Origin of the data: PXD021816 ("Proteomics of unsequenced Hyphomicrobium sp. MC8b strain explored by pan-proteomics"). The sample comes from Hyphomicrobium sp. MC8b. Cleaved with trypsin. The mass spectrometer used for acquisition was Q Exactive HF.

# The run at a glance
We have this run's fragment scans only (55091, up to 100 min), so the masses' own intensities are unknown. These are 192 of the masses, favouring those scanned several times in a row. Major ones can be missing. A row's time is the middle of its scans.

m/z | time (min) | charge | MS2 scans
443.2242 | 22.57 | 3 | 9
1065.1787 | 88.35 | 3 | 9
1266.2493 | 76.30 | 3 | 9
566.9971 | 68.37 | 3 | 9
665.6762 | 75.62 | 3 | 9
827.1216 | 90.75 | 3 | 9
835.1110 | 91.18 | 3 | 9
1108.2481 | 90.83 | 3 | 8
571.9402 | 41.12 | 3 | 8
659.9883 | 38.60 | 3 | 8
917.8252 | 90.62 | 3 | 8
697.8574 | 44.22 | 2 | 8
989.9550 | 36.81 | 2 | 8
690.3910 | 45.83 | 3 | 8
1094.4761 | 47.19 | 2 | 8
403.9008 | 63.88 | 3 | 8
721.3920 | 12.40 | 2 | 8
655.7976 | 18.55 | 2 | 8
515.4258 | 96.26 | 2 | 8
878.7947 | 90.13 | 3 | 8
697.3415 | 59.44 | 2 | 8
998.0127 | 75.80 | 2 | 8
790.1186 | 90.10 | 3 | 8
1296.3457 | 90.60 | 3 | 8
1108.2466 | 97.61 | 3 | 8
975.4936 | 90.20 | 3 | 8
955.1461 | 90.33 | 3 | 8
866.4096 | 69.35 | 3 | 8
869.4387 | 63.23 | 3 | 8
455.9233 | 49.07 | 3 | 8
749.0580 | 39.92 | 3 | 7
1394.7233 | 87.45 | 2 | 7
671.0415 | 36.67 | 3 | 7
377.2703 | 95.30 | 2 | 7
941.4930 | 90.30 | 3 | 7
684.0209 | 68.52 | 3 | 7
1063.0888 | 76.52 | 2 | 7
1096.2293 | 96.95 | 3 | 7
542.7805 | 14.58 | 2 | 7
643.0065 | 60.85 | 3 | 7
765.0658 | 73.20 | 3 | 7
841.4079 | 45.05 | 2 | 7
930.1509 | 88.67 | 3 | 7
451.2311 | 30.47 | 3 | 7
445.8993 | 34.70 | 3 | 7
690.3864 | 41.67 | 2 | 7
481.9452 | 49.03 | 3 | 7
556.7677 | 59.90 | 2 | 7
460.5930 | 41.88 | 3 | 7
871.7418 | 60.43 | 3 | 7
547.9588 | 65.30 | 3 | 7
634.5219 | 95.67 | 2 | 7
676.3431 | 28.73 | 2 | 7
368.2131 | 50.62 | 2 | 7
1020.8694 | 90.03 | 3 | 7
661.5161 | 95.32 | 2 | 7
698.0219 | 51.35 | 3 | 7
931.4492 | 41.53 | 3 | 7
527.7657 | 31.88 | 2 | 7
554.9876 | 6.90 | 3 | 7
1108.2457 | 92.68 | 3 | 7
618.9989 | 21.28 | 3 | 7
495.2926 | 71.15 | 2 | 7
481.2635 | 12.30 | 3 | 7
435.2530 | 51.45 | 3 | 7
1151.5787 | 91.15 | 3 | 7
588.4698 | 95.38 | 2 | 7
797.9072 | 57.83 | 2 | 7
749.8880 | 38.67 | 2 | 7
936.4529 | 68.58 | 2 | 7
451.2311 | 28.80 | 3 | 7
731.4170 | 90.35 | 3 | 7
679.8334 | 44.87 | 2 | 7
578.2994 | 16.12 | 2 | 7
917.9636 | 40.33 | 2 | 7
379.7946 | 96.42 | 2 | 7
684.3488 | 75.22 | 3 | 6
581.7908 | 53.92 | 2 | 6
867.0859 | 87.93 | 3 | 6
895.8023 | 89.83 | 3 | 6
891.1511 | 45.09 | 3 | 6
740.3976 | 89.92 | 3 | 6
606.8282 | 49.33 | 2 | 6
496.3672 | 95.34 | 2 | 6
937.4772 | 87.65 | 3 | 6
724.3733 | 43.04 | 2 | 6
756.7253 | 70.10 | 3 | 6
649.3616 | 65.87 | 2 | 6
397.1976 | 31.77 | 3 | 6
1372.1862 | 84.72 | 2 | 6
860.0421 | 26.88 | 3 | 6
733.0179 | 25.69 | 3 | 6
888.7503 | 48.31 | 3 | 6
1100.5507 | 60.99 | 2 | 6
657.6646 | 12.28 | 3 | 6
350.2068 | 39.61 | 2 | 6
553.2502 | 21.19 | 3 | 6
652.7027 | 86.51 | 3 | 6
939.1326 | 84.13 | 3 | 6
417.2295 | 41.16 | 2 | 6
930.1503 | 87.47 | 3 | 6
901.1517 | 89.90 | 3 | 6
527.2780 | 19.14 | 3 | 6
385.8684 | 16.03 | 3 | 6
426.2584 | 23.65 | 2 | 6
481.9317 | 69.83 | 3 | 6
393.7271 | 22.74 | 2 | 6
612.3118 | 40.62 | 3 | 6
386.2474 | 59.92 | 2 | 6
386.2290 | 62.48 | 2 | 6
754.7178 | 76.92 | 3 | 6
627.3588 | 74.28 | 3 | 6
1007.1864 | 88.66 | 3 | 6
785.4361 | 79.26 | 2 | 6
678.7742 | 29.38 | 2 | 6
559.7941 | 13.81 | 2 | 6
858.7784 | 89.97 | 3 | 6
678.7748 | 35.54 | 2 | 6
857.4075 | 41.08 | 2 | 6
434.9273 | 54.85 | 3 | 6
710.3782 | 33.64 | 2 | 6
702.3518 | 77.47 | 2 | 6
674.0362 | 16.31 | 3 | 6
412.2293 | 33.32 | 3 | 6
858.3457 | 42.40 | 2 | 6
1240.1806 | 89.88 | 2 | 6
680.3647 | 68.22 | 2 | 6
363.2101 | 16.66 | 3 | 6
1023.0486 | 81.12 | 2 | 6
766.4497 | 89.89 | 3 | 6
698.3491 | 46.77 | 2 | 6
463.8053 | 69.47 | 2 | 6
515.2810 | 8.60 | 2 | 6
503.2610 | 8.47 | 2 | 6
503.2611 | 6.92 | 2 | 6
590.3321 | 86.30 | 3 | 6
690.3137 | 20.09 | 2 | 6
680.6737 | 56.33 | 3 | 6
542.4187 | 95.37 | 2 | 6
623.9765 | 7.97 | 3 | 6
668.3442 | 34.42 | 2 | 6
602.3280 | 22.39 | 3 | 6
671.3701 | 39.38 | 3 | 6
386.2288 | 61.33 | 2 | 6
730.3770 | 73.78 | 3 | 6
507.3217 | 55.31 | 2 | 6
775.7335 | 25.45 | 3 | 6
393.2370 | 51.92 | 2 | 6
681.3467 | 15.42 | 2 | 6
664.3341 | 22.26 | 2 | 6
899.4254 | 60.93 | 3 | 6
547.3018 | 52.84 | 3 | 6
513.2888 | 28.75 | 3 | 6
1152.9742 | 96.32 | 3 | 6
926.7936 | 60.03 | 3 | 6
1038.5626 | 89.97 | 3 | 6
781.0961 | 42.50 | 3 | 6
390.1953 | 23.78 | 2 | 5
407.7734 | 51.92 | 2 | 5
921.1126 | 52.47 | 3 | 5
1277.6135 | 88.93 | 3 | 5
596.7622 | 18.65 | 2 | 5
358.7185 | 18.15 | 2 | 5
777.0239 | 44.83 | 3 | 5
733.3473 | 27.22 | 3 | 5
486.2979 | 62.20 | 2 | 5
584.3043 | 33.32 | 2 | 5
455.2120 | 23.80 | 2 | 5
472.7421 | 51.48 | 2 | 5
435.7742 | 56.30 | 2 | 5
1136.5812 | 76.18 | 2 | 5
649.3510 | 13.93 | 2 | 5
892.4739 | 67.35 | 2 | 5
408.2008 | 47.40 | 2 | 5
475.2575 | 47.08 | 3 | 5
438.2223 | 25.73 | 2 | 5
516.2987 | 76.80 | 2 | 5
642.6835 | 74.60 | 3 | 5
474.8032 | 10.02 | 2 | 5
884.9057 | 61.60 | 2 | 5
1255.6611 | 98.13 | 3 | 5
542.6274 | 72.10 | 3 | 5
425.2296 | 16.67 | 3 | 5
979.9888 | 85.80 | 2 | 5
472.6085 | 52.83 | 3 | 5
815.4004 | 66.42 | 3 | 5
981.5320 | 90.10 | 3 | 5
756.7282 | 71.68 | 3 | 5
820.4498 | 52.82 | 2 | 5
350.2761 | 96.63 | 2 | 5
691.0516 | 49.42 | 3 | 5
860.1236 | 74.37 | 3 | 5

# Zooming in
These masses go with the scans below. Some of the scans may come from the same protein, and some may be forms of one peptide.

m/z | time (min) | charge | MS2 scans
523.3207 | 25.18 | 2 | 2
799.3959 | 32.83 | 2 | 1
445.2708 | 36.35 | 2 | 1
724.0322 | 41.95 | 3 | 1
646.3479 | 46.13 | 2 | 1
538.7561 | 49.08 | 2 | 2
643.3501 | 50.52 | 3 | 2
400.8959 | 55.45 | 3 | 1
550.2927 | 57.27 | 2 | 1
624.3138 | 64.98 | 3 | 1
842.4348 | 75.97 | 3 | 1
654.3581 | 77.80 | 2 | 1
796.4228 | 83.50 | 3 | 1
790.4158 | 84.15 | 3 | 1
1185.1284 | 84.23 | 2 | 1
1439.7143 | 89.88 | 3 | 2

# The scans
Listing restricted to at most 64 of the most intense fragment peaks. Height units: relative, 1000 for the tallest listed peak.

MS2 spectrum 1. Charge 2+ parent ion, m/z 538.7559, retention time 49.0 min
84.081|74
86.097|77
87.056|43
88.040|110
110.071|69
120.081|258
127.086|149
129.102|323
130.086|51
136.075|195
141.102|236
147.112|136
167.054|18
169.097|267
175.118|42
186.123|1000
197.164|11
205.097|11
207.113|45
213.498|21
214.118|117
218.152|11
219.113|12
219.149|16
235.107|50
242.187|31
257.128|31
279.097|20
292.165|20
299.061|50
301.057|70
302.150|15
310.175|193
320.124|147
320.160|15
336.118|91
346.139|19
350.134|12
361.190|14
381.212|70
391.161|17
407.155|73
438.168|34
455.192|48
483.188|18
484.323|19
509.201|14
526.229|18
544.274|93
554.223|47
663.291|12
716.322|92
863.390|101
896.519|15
Fragment matches:
m/z 147.112: y(1)
m/z 310.175: y(2)
m/z 381.212: y(3)
m/z 544.274: y(4)
m/z 716.322: y(6)
m/z 863.390: y(7)
m/z 214.118: b(2)
m/z 361.190: b(3)
m/z 129.102: y(1)-H2O
m/z 130.086: y(1)-NH3
m/z 292.165: y(2)-H2O
m/z 87.056: a(1)
m/z 186.123: a(2)
m/z 205.097: int. FG
m/z 207.113: int. YA-CO
m/z 235.107: int. YA
m/z 279.097: int. DY
m/z 320.124: int. FGD
m/z 336.118: int. GDY
m/z 350.134: int. DYA
m/z 407.155: int. GDYA
m/z 483.188: int. FGDY
m/z 84.081: Imm-K-NH3
m/z 88.040: Imm-D
m/z 120.081: Imm-F
m/z 136.075: Imm-Y
Call: NVFGDYAYK (prob. 99%)

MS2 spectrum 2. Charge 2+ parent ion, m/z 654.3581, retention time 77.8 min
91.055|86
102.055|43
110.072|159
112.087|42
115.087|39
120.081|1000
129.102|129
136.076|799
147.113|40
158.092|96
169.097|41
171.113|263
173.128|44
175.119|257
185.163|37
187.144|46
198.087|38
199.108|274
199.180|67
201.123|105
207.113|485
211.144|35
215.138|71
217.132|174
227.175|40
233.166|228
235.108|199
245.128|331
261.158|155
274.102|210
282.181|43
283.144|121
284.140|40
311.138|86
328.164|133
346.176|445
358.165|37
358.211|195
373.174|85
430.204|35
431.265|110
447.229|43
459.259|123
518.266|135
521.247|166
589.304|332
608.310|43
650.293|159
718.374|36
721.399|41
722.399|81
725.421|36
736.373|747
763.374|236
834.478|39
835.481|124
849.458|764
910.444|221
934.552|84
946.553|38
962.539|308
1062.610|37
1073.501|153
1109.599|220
Fragment matches:
m/z 175.119: y(1)
m/z 447.229: y(5)
m/z 518.266: y(6)
m/z 589.304: y(7)
m/z 736.373: y(8)
m/z 849.458: y(9)
m/z 962.539: y(10)
m/z 1109.599: y(11)
m/z 199.108: b(2)
m/z 346.176: b(3)
m/z 459.259: b(4)
m/z 158.092: y(1)-NH3
m/z 430.204: y(5)-NH3
m/z 328.164: b(3)-H2O
m/z 171.113: a(2)
m/z 431.265: a(4)
m/z 199.180: int. IL-CO
m/z 217.132: int. PF-CO
m/z 227.175: int. IL
m/z 233.166: int. FI-CO
m/z 245.128: int. PF
m/z 261.158: int. FI
m/z 358.211: int. PFI
m/z 112.087: Imm-R-NH3
m/z 120.081: Imm-F
Call: TPFILFAASGGAR (prob. 99%)
Source protein: Acetyl-coenzyme A carboxylase carboxyl transferase subunit beta (accD, A0A1I7MV32, Hyphomicrobium facile)

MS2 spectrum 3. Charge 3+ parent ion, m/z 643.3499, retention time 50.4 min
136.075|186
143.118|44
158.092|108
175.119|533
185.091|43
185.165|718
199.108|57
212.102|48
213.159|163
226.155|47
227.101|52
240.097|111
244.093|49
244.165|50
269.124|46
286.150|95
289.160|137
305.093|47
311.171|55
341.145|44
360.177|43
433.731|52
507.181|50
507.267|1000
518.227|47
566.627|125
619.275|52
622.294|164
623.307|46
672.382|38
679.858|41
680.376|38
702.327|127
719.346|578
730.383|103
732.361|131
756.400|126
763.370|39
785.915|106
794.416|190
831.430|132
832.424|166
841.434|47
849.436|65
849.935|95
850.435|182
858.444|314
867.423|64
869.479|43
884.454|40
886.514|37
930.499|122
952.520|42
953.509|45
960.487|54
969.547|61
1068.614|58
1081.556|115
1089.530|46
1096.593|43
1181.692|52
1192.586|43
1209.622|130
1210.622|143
Fragment matches:
m/z 175.119: y(1)
m/z 507.267: y(4)
m/z 622.294: y(5)
m/z 719.346: y(6)
m/z 360.177: y(6)²⁺
m/z 832.424: y(7)
m/z 960.487: y(8)
m/z 1089.530: y(9)
m/z 679.858: y(11)²⁺
m/z 730.383: y(12)²⁺
m/z 794.416: y(13)²⁺
m/z 858.444: y(14)²⁺
m/z 213.159: b(2)
m/z 158.092: y(1)-NH3
m/z 286.150: y(2)-NH3
m/z 702.327: y(6)-NH3
m/z 849.436: y(14)-H2O²⁺
m/z 849.935: y(14)-NH3²⁺
m/z 185.165: a(2)
m/z 850.435: y(14)-NH3²⁺+i
Call: VIQQTIREQLPDGFQR (prob. 99%)
Source protein: Acetyl-coenzyme A carboxylase carboxyl transferase subunit beta (accD, A0A1I7MV32, Hyphomicrobium facile)

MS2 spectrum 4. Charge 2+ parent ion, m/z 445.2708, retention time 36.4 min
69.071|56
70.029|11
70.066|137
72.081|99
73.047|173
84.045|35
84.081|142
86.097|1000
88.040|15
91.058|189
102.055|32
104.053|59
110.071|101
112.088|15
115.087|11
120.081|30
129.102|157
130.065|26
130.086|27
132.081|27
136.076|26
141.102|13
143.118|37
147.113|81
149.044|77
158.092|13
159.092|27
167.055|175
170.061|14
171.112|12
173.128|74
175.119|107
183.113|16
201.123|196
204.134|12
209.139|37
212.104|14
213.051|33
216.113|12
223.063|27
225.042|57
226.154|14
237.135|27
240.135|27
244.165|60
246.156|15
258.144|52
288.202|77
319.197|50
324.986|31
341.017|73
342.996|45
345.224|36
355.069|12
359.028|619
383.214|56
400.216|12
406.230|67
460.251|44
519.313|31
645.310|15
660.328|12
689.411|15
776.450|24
Fragment matches:
m/z 147.113: y(1)
m/z 319.197: y(3)
m/z 406.230: y(4)
m/z 519.313: y(5)
m/z 689.411: y(7)
m/z 776.450: y(8)
m/z 201.123: b(2)
m/z 258.144: b(3)
m/z 129.102: y(1)-H2O
m/z 130.086: y(1)-NH3
m/z 183.113: b(2)-H2O
m/z 240.135: b(3)-H2O
m/z 173.128: a(2)
m/z 84.081: Imm-K-NH3
m/z 86.097: Imm-L/I
Call: ISGLLSTAK (prob. 99%)
Source protein: Acetyl-coenzyme A carboxylase carboxyl transferase subunit beta (accD, A0A1I7MV32, Hyphomicrobium facile)

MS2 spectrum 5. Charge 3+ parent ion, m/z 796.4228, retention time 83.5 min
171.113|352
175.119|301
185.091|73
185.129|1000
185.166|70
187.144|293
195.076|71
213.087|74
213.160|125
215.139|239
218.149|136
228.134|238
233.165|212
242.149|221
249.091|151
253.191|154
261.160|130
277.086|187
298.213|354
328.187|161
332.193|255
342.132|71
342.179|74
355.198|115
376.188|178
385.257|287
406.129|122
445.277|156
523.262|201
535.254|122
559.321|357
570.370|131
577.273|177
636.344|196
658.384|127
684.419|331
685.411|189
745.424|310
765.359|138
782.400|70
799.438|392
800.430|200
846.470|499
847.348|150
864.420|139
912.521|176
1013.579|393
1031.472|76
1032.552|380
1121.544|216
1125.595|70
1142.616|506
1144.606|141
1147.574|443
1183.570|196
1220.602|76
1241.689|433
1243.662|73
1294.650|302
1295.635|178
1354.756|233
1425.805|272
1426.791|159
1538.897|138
Fragment matches:
m/z 175.119: y(1)
m/z 385.257: y(3)
m/z 570.370: y(5)
m/z 684.419: y(6)
m/z 799.438: y(7)
m/z 912.521: y(8)
m/z 1013.579: y(9)
m/z 1142.616: y(10)
m/z 1241.689: y(11)
m/z 1354.756: y(12)
m/z 1425.805: y(13)
m/z 1538.897: y(14)
m/z 277.086: b(2)
m/z 406.129: b(3)
m/z 847.348: b(7)
m/z 1031.472: b(9)
m/z 782.400: y(7)-NH3
m/z 1125.595: y(10)-NH3
m/z 213.087: b(2)-CH4SO
m/z 342.132: b(3)-CH4SO
m/z 249.091: a(2)
m/z 298.213: int. LAL
m/z 328.187: int. LDV
Call: M(ox)EENLDVLALVETIDNGKPIR picked at isotope +2 (prob. 99%)
Source protein: a variant or close relative of Aldehyde dehydrogenase (SAMN04488557_0394, A0A1I7MV16, Hyphomicrobium facile)

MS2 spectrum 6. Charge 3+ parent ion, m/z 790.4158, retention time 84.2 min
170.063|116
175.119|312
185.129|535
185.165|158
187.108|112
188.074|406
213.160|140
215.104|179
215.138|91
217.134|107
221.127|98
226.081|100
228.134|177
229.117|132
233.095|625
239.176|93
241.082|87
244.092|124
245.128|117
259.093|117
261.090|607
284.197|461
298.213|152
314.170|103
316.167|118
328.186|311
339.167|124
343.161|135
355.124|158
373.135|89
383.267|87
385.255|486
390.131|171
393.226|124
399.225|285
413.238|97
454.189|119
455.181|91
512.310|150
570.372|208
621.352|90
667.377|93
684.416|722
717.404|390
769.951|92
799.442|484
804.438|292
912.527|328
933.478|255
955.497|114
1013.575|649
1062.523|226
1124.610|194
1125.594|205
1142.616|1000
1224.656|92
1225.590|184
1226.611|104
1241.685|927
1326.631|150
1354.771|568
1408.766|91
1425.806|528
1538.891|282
Fragment matches:
m/z 175.119: y(1)
m/z 385.255: y(3)
m/z 570.372: y(5)
m/z 684.416: y(6)
m/z 799.442: y(7)
m/z 912.527: y(8)
m/z 1013.575: y(9)
m/z 1142.616: y(10)
m/z 1241.685: y(11)
m/z 621.352: y(11)²⁺
m/z 1354.771: y(12)
m/z 1425.806: y(13)
m/z 1538.891: y(14)
m/z 769.951: y(14)²⁺
m/z 261.090: b(2)
m/z 390.131: b(3)
m/z 1124.610: y(10)-H2O
m/z 1125.594: y(10)-NH3
m/z 1224.656: y(11)-NH3
m/z 233.095: a(2)
m/z 185.129: int. LA
m/z 185.165: int. VL-CO
m/z 187.108: int. DV-CO
m/z 213.160: int. VL
m/z 215.104: int. DV
m/z 215.138: int. TI
m/z 226.081: int. EN-H2O
m/z 228.134: int. NL
m/z 229.117: int. LD
m/z 241.082: int. EE-H2O
m/z 244.092: int. EN
m/z 259.093: int. EE
m/z 284.197: int. VLA
m/z 298.213: int. LAL
m/z 328.186: int. LDV
m/z 343.161: int. NLD
m/z 355.124: int. EEN-H2O
m/z 373.135: int. EEN
m/z 399.225: int. DVLA
m/z 413.238: int. ALVE
Call: MEENLDVLALVETIDNGKPIR (prob. 99%)
Source protein: a variant or close relative of Aldehyde dehydrogenase (SAMN04488557_0394, A0A1I7MV16, Hyphomicrobium facile)

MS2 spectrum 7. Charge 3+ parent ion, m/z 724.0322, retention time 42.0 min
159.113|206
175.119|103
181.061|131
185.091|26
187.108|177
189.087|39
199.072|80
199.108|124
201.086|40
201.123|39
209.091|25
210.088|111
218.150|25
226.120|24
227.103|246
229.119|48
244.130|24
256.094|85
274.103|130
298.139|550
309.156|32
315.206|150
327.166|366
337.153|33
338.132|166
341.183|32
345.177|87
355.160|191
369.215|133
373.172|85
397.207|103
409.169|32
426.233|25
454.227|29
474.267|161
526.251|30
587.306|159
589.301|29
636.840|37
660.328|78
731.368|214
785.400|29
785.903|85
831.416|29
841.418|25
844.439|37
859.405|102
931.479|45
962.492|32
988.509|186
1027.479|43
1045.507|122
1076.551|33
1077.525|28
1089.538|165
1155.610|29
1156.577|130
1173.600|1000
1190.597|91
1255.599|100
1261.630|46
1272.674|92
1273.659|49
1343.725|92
Fragment matches: none made
Call: unassigned

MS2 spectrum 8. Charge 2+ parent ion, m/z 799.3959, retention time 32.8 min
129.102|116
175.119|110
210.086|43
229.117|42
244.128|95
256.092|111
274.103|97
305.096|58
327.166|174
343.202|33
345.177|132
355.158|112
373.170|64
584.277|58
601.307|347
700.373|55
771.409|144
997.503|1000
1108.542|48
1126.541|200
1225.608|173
Fragment matches:
m/z 175.119: y(1)
m/z 601.307: y(5)
m/z 700.373: y(6)
m/z 771.409: y(7)
m/z 1126.541: y(10)
m/z 1225.608: y(11)
m/z 274.103: b(3)
m/z 373.170: b(4)
m/z 997.503: b(10)
m/z 584.277: y(5)-NH3
m/z 1108.542: y(10)-H2O
m/z 256.092: b(3)-H2O
m/z 355.158: b(4)-H2O
m/z 345.177: a(4)
m/z 229.117: int. VE
m/z 244.128: int. SGV
Call: ESGVVEPEAVPNSQR (prob. 99%)
Source protein: Acetyl-coenzyme A carboxylase carboxyl transferase subunit beta (accD, A0A1I7MV32, Hyphomicrobium facile)

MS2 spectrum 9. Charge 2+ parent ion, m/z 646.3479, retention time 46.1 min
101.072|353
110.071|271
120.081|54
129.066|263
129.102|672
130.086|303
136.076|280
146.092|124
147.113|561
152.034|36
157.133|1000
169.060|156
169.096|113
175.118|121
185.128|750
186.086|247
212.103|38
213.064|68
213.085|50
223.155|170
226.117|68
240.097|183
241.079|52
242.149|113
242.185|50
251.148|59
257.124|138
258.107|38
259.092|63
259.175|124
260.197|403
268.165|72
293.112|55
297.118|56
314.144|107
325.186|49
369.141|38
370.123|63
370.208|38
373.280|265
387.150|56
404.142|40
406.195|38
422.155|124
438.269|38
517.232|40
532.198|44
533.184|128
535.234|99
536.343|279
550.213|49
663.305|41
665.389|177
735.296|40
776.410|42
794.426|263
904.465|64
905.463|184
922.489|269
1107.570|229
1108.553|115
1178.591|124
Fragment matches: none made
Call: no reliable match

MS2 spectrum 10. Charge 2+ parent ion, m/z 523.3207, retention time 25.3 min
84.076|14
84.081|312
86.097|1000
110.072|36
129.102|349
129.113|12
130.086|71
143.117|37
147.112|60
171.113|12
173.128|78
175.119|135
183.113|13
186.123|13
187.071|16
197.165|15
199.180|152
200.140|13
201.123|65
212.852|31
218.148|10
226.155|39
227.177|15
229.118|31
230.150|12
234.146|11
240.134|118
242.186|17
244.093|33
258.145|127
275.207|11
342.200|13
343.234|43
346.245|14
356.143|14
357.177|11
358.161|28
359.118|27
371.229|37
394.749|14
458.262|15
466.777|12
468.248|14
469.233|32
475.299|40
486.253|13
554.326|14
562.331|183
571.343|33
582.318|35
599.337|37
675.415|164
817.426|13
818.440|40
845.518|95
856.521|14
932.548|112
Compared with scan 4, the neutral mass is about 156.10 Da heavier. Shared peaks include scan 4's b(2) and b(3). Shifted by that mass: scan 4's y(3) to 475.299 (y(4) here), y(4) to 562.331 (y(5) here), y(5) to 675.415 (y(6) here), y(7) to 845.518 (y(8) here), y(8) to 932.548 (y(9) here).
Fragment matches:
m/z 175.119: y(1)
m/z 475.299: y(4)
m/z 562.331: y(5)
m/z 675.415: y(6)
m/z 394.749: y(7)²⁺
m/z 845.518: y(8)
m/z 932.548: y(9)
m/z 466.777: y(9)²⁺
m/z 201.123: b(2)
m/z 258.145: b(3)
m/z 371.229: b(4)
m/z 571.343: b(6)
m/z 458.262: y(9)-NH3²⁺
m/z 183.113: b(2)-H2O
m/z 240.134: b(3)-H2O
m/z 173.128: a(2)
m/z 230.150: a(3)
m/z 343.234: a(4)
m/z 143.117: int. GL-CO
m/z 171.113: int. GL
m/z 199.180: int. LL-CO
m/z 200.140: int. AK
m/z 227.177: int. LL
m/z 84.081: Imm-K-NH3
m/z 86.097: Imm-L/I
m/z 129.113: Imm-R
Call: ISGLLSTAKR (prob. 99%)
Source protein: Acetyl-coenzyme A carboxylase carboxyl transferase subunit beta (accD, A0A1I7MV32, Hyphomicrobium facile)

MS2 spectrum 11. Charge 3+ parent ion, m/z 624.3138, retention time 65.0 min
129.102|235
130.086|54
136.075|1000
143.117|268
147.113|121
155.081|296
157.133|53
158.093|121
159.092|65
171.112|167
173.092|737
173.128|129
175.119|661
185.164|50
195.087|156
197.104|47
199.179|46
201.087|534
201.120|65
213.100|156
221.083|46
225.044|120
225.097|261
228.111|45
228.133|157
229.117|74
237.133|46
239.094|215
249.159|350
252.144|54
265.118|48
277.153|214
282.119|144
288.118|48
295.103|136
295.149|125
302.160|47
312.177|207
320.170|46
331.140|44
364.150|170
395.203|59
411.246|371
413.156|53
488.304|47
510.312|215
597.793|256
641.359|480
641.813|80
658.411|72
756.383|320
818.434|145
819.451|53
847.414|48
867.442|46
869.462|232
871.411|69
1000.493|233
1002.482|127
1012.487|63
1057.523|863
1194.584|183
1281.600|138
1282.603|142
Fragment matches:
m/z 175.119: y(1)
m/z 312.177: y(2)
m/z 411.246: y(3)
m/z 510.312: y(4)
m/z 641.359: y(5)
m/z 756.383: y(6)
m/z 869.462: y(7)
m/z 1000.493: y(8)
m/z 1057.523: y(9)
m/z 1194.584: y(10)
m/z 597.793: y(10)²⁺
m/z 1281.600: y(11)
m/z 201.087: b(2)
m/z 364.150: b(3)
m/z 1002.482: b(9)
m/z 158.093: y(1)-NH3
m/z 295.149: y(2)-NH3
m/z 173.092: a(2)
m/z 195.087: int. HG
m/z 197.104: int. SH-CO
m/z 225.097: int. SH
m/z 229.117: int. ID
m/z 237.133: int. VH
m/z 249.159: int. YL-CO
m/z 277.153: int. YL
m/z 282.119: int. SHG
m/z 395.203: int. LSHG
m/z 136.075: Imm-Y
m/z 1282.603: y(11)+i
Call: AEYLLSHGMIDMVVHR (prob. 99%)
Source protein: Acetyl-coenzyme A carboxylase carboxyl transferase subunit beta (accD, A0A1I7MV32, Hyphomicrobium facile)

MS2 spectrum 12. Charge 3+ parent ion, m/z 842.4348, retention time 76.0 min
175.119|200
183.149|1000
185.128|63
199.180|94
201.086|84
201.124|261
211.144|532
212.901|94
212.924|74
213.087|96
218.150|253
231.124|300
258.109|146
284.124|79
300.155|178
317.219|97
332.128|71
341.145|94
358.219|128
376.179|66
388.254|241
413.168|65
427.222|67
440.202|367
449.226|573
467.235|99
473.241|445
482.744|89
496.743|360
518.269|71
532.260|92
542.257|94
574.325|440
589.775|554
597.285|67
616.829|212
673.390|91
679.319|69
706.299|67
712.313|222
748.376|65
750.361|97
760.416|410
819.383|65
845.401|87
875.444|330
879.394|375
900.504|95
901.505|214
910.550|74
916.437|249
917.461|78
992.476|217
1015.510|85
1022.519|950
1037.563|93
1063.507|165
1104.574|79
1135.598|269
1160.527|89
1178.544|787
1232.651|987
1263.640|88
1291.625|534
Fragment matches: none made
Call: unidentified

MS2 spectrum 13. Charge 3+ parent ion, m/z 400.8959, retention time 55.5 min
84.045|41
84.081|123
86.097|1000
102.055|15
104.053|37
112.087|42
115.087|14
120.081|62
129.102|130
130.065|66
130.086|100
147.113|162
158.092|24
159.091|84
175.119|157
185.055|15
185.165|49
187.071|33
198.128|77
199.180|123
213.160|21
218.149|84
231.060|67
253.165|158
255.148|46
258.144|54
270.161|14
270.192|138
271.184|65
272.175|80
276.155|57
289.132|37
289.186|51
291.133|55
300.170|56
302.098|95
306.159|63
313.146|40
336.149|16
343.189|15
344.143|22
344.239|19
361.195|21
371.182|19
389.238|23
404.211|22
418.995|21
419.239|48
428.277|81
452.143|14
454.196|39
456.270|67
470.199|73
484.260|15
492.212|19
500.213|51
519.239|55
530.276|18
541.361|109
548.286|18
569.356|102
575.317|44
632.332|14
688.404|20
Fragment matches:
m/z 147.113: y(1)
m/z 218.149: y(2)
m/z 289.186: y(3)
m/z 404.211: y(4)
m/z 519.239: y(5)
m/z 270.192: b(2)
m/z 456.270: b(3)
m/z 569.356: b(4)
m/z 129.102: y(1)-H2O
m/z 130.086: y(1)-NH3
m/z 253.165: b(2)-NH3
m/z 428.277: a(3)
m/z 541.361: a(4)
m/z 187.071: int. DA
m/z 231.060: int. DD
m/z 272.175: int. WL-CO
m/z 300.170: int. WL
m/z 302.098: int. DDA
m/z 343.189: int. RW
m/z 344.143: int. LDD
m/z 84.081: Imm-K-NH3
m/z 86.097: Imm-L/I
m/z 112.087: Imm-R-NH3
m/z 159.091: Imm-W
Call: IRWLLDDAAK (prob. 99%)
Source protein: SAM dependent methyltransferase (HYPDE_27728, N0BAS1, Hyphomicrobium denitrificans)

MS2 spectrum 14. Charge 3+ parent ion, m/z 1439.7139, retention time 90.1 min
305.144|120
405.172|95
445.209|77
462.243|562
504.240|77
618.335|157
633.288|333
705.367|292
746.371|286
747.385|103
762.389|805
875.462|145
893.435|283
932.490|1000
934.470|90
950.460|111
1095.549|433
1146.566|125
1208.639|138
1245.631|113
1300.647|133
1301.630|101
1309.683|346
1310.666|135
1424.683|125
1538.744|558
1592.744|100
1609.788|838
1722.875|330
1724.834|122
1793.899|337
Fragment matches:
m/z 462.243: y(3)
m/z 618.335: y(5)
m/z 705.367: y(6)
m/z 762.389: y(7)
m/z 875.462: y(8)
m/z 932.490: y(9)
m/z 1095.549: y(10)
m/z 1208.639: y(11)
m/z 1309.683: y(12)
m/z 1424.683: y(13)
m/z 1538.744: y(14)
m/z 1609.788: y(15)
m/z 1722.875: y(16)
m/z 1793.899: y(17)
m/z 504.240: b(4)
m/z 633.288: b(5)
m/z 746.371: b(6)
m/z 893.435: b(7)
m/z 950.460: b(8)
m/z 1146.566: b(10)
m/z 445.209: y(3)-NH3
m/z 1592.744: y(15)-NH3
m/z 405.172: int. FQE
Call: VFQEEIFGPVLAVTTFEDDAEALAIANDTLYGLGSGVWTR picked at isotope +2 (prob. 90%)
Source protein: a variant or close relative of Aldehyde dehydrogenase (SAMN04488557_0394, A0A1I7MV16, Hyphomicrobium facile)

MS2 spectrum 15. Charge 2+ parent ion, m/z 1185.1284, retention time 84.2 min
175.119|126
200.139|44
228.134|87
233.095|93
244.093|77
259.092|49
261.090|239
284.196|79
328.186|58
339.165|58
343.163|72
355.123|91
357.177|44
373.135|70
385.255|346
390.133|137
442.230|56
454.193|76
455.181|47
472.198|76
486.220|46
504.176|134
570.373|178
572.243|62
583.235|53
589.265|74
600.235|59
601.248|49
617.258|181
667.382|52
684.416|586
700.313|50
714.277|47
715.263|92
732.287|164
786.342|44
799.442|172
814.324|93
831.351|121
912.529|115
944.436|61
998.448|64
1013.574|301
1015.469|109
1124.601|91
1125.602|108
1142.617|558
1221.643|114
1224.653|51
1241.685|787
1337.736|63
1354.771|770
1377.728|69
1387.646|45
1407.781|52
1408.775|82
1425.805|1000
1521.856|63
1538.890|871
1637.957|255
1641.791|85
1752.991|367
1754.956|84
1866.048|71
The same neutral mass as scan 6, in a different charge state and at about the same time. Recurring here: scan 6's y(7), y(8), y(9), y(10), y(11), y(12), y(13) and y(14).
Fragment matches:
m/z 175.119: y(1)
m/z 385.255: y(3)
m/z 570.373: y(5)
m/z 684.416: y(6)
m/z 799.442: y(7)
m/z 912.529: y(8)
m/z 1013.574: y(9)
m/z 1142.617: y(10)
m/z 1241.685: y(11)
m/z 1354.771: y(12)
m/z 1425.805: y(13)
m/z 1538.890: y(14)
m/z 1637.957: y(15)
m/z 1752.991: y(16)
m/z 261.090: b(2)
m/z 390.133: b(3)
m/z 504.176: b(4)
m/z 617.258: b(5)
m/z 732.287: b(6)
m/z 831.351: b(7)
m/z 944.436: b(8)
m/z 1015.469: b(9)
m/z 667.382: y(6)-NH3
m/z 1124.601: y(10)-H2O
m/z 1224.653: y(11)-NH3
m/z 1337.736: y(12)-NH3
m/z 1408.775: y(13)-NH3
m/z 1521.856: y(14)-NH3
m/z 600.235: b(5)-NH3
m/z 714.277: b(6)-H2O
m/z 715.263: b(6)-NH3
m/z 814.324: b(7)-NH3
m/z 998.448: b(9)-NH3
m/z 233.095: a(2)
m/z 589.265: a(5)
m/z 200.139: int. NL-CO
m/z 228.134: int. NL
m/z 244.093: int. EN
m/z 259.092: int. EE
m/z 284.196: int. VLA
m/z 328.186: int. LDV
m/z 339.165: int. ENL-H2O
m/z 343.163: int. NLD
m/z 355.123: int. EEN-H2O
m/z 357.177: int. ENL
m/z 373.135: int. EEN
m/z 442.230: int. NLDV
m/z 486.220: int. EENL
m/z 1125.602: y(10)-H2O+i
Call: MEENLDVLALVETIDNGKPIR (prob. 99%)
Source protein: a variant or close relative of Aldehyde dehydrogenase (SAMN04488557_0394, A0A1I7MV16, Hyphomicrobium facile)

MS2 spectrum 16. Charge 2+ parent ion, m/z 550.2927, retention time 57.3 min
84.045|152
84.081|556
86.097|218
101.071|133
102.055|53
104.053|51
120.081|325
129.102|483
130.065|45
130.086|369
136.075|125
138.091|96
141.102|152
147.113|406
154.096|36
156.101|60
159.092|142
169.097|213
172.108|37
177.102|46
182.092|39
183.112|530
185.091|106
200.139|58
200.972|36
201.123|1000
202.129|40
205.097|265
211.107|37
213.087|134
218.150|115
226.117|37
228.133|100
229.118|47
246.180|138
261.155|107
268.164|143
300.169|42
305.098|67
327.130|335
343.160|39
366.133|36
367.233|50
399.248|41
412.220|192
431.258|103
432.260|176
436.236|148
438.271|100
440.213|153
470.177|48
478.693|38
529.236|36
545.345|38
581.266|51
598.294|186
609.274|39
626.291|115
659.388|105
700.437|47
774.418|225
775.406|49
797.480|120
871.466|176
Fragment matches:
m/z 147.113: y(1)
m/z 246.180: y(2)
m/z 432.260: y(3)
m/z 545.345: y(4)
m/z 659.388: y(5)
m/z 774.418: y(6)
m/z 871.466: y(7)
m/z 436.236: y(7)²⁺
m/z 229.118: b(2)
m/z 129.102: y(1)-H2O
m/z 130.086: y(1)-NH3
m/z 211.107: b(2)-H2O
m/z 102.055: a(1)
m/z 201.123: a(2)
m/z 327.130: int. PDN
m/z 343.160: int. DNL
m/z 440.213: int. PDNL
m/z 529.236: int. DNLW
m/z 626.291: int. PDNLW
m/z 84.045: Imm-E-H2O
m/z 84.081: Imm-K-NH3
m/z 86.097: Imm-L/I
m/z 159.092: Imm-W
m/z 202.129: a(2)+i
Call: EVPDNLWVK (prob. 99%)
Source protein: a variant or close relative of Acetyl-coenzyme A carboxylase carboxyl transferase subunit beta (accD, A0A1I7MV32, Hyphomicrobium facile)

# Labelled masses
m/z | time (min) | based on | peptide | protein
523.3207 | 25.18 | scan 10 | ISGLLSTAKR | accD
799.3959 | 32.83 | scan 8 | ESGVVEPEAVPNSQR | accD
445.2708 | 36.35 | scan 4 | ISGLLSTAK | accD
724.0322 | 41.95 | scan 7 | not assigned | -
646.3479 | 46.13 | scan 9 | not assigned | -
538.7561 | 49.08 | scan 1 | NVFGDYAYK | -
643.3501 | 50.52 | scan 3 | VIQQTIREQLPDGFQR | accD
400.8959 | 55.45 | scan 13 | IRWLLDDAAK | SAM dependent methyltransferase (N0BAS1)
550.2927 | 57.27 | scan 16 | EVPDNLWVK | a variant or close relative of accD
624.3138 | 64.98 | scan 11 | AEYLLSHGMIDMVVHR | accD
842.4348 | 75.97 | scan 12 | not assigned | -
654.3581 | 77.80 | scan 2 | TPFILFAASGGAR | accD
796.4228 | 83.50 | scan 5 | M(ox)EENLDVLALVETIDNGKPIR picked at isotope +2 | a variant or close relative of Aldehyde dehydrogenase (A0A1I7MV16)
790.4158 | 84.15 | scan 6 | MEENLDVLALVETIDNGKPIR | a variant or close relative of Aldehyde dehydrogenase (A0A1I7MV16)
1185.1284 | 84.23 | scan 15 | MEENLDVLALVETIDNGKPIR | a variant or close relative of Aldehyde dehydrogenase (A0A1I7MV16)
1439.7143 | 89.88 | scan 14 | VFQEEIFGPVLAVTTFEDDAEALAIANDTLYGLGSGVWTR picked at isotope +2 | a variant or close relative of Aldehyde dehydrogenase (A0A1I7MV16)

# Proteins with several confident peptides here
- Scans 2, 3, 4, 8, 10, 11 and 16: 7 peptides of Acetyl-coenzyme A carboxylase carboxyl transferase subunit beta (accD, A0A1I7MV32, Hyphomicrobium facile) or of its close relatives.
- Scans 5, 6, 14 and 15: 2 peptides of Aldehyde dehydrogenase (SAMN04488557_0394, A0A1I7MV16, Hyphomicrobium facile) or of its close relatives.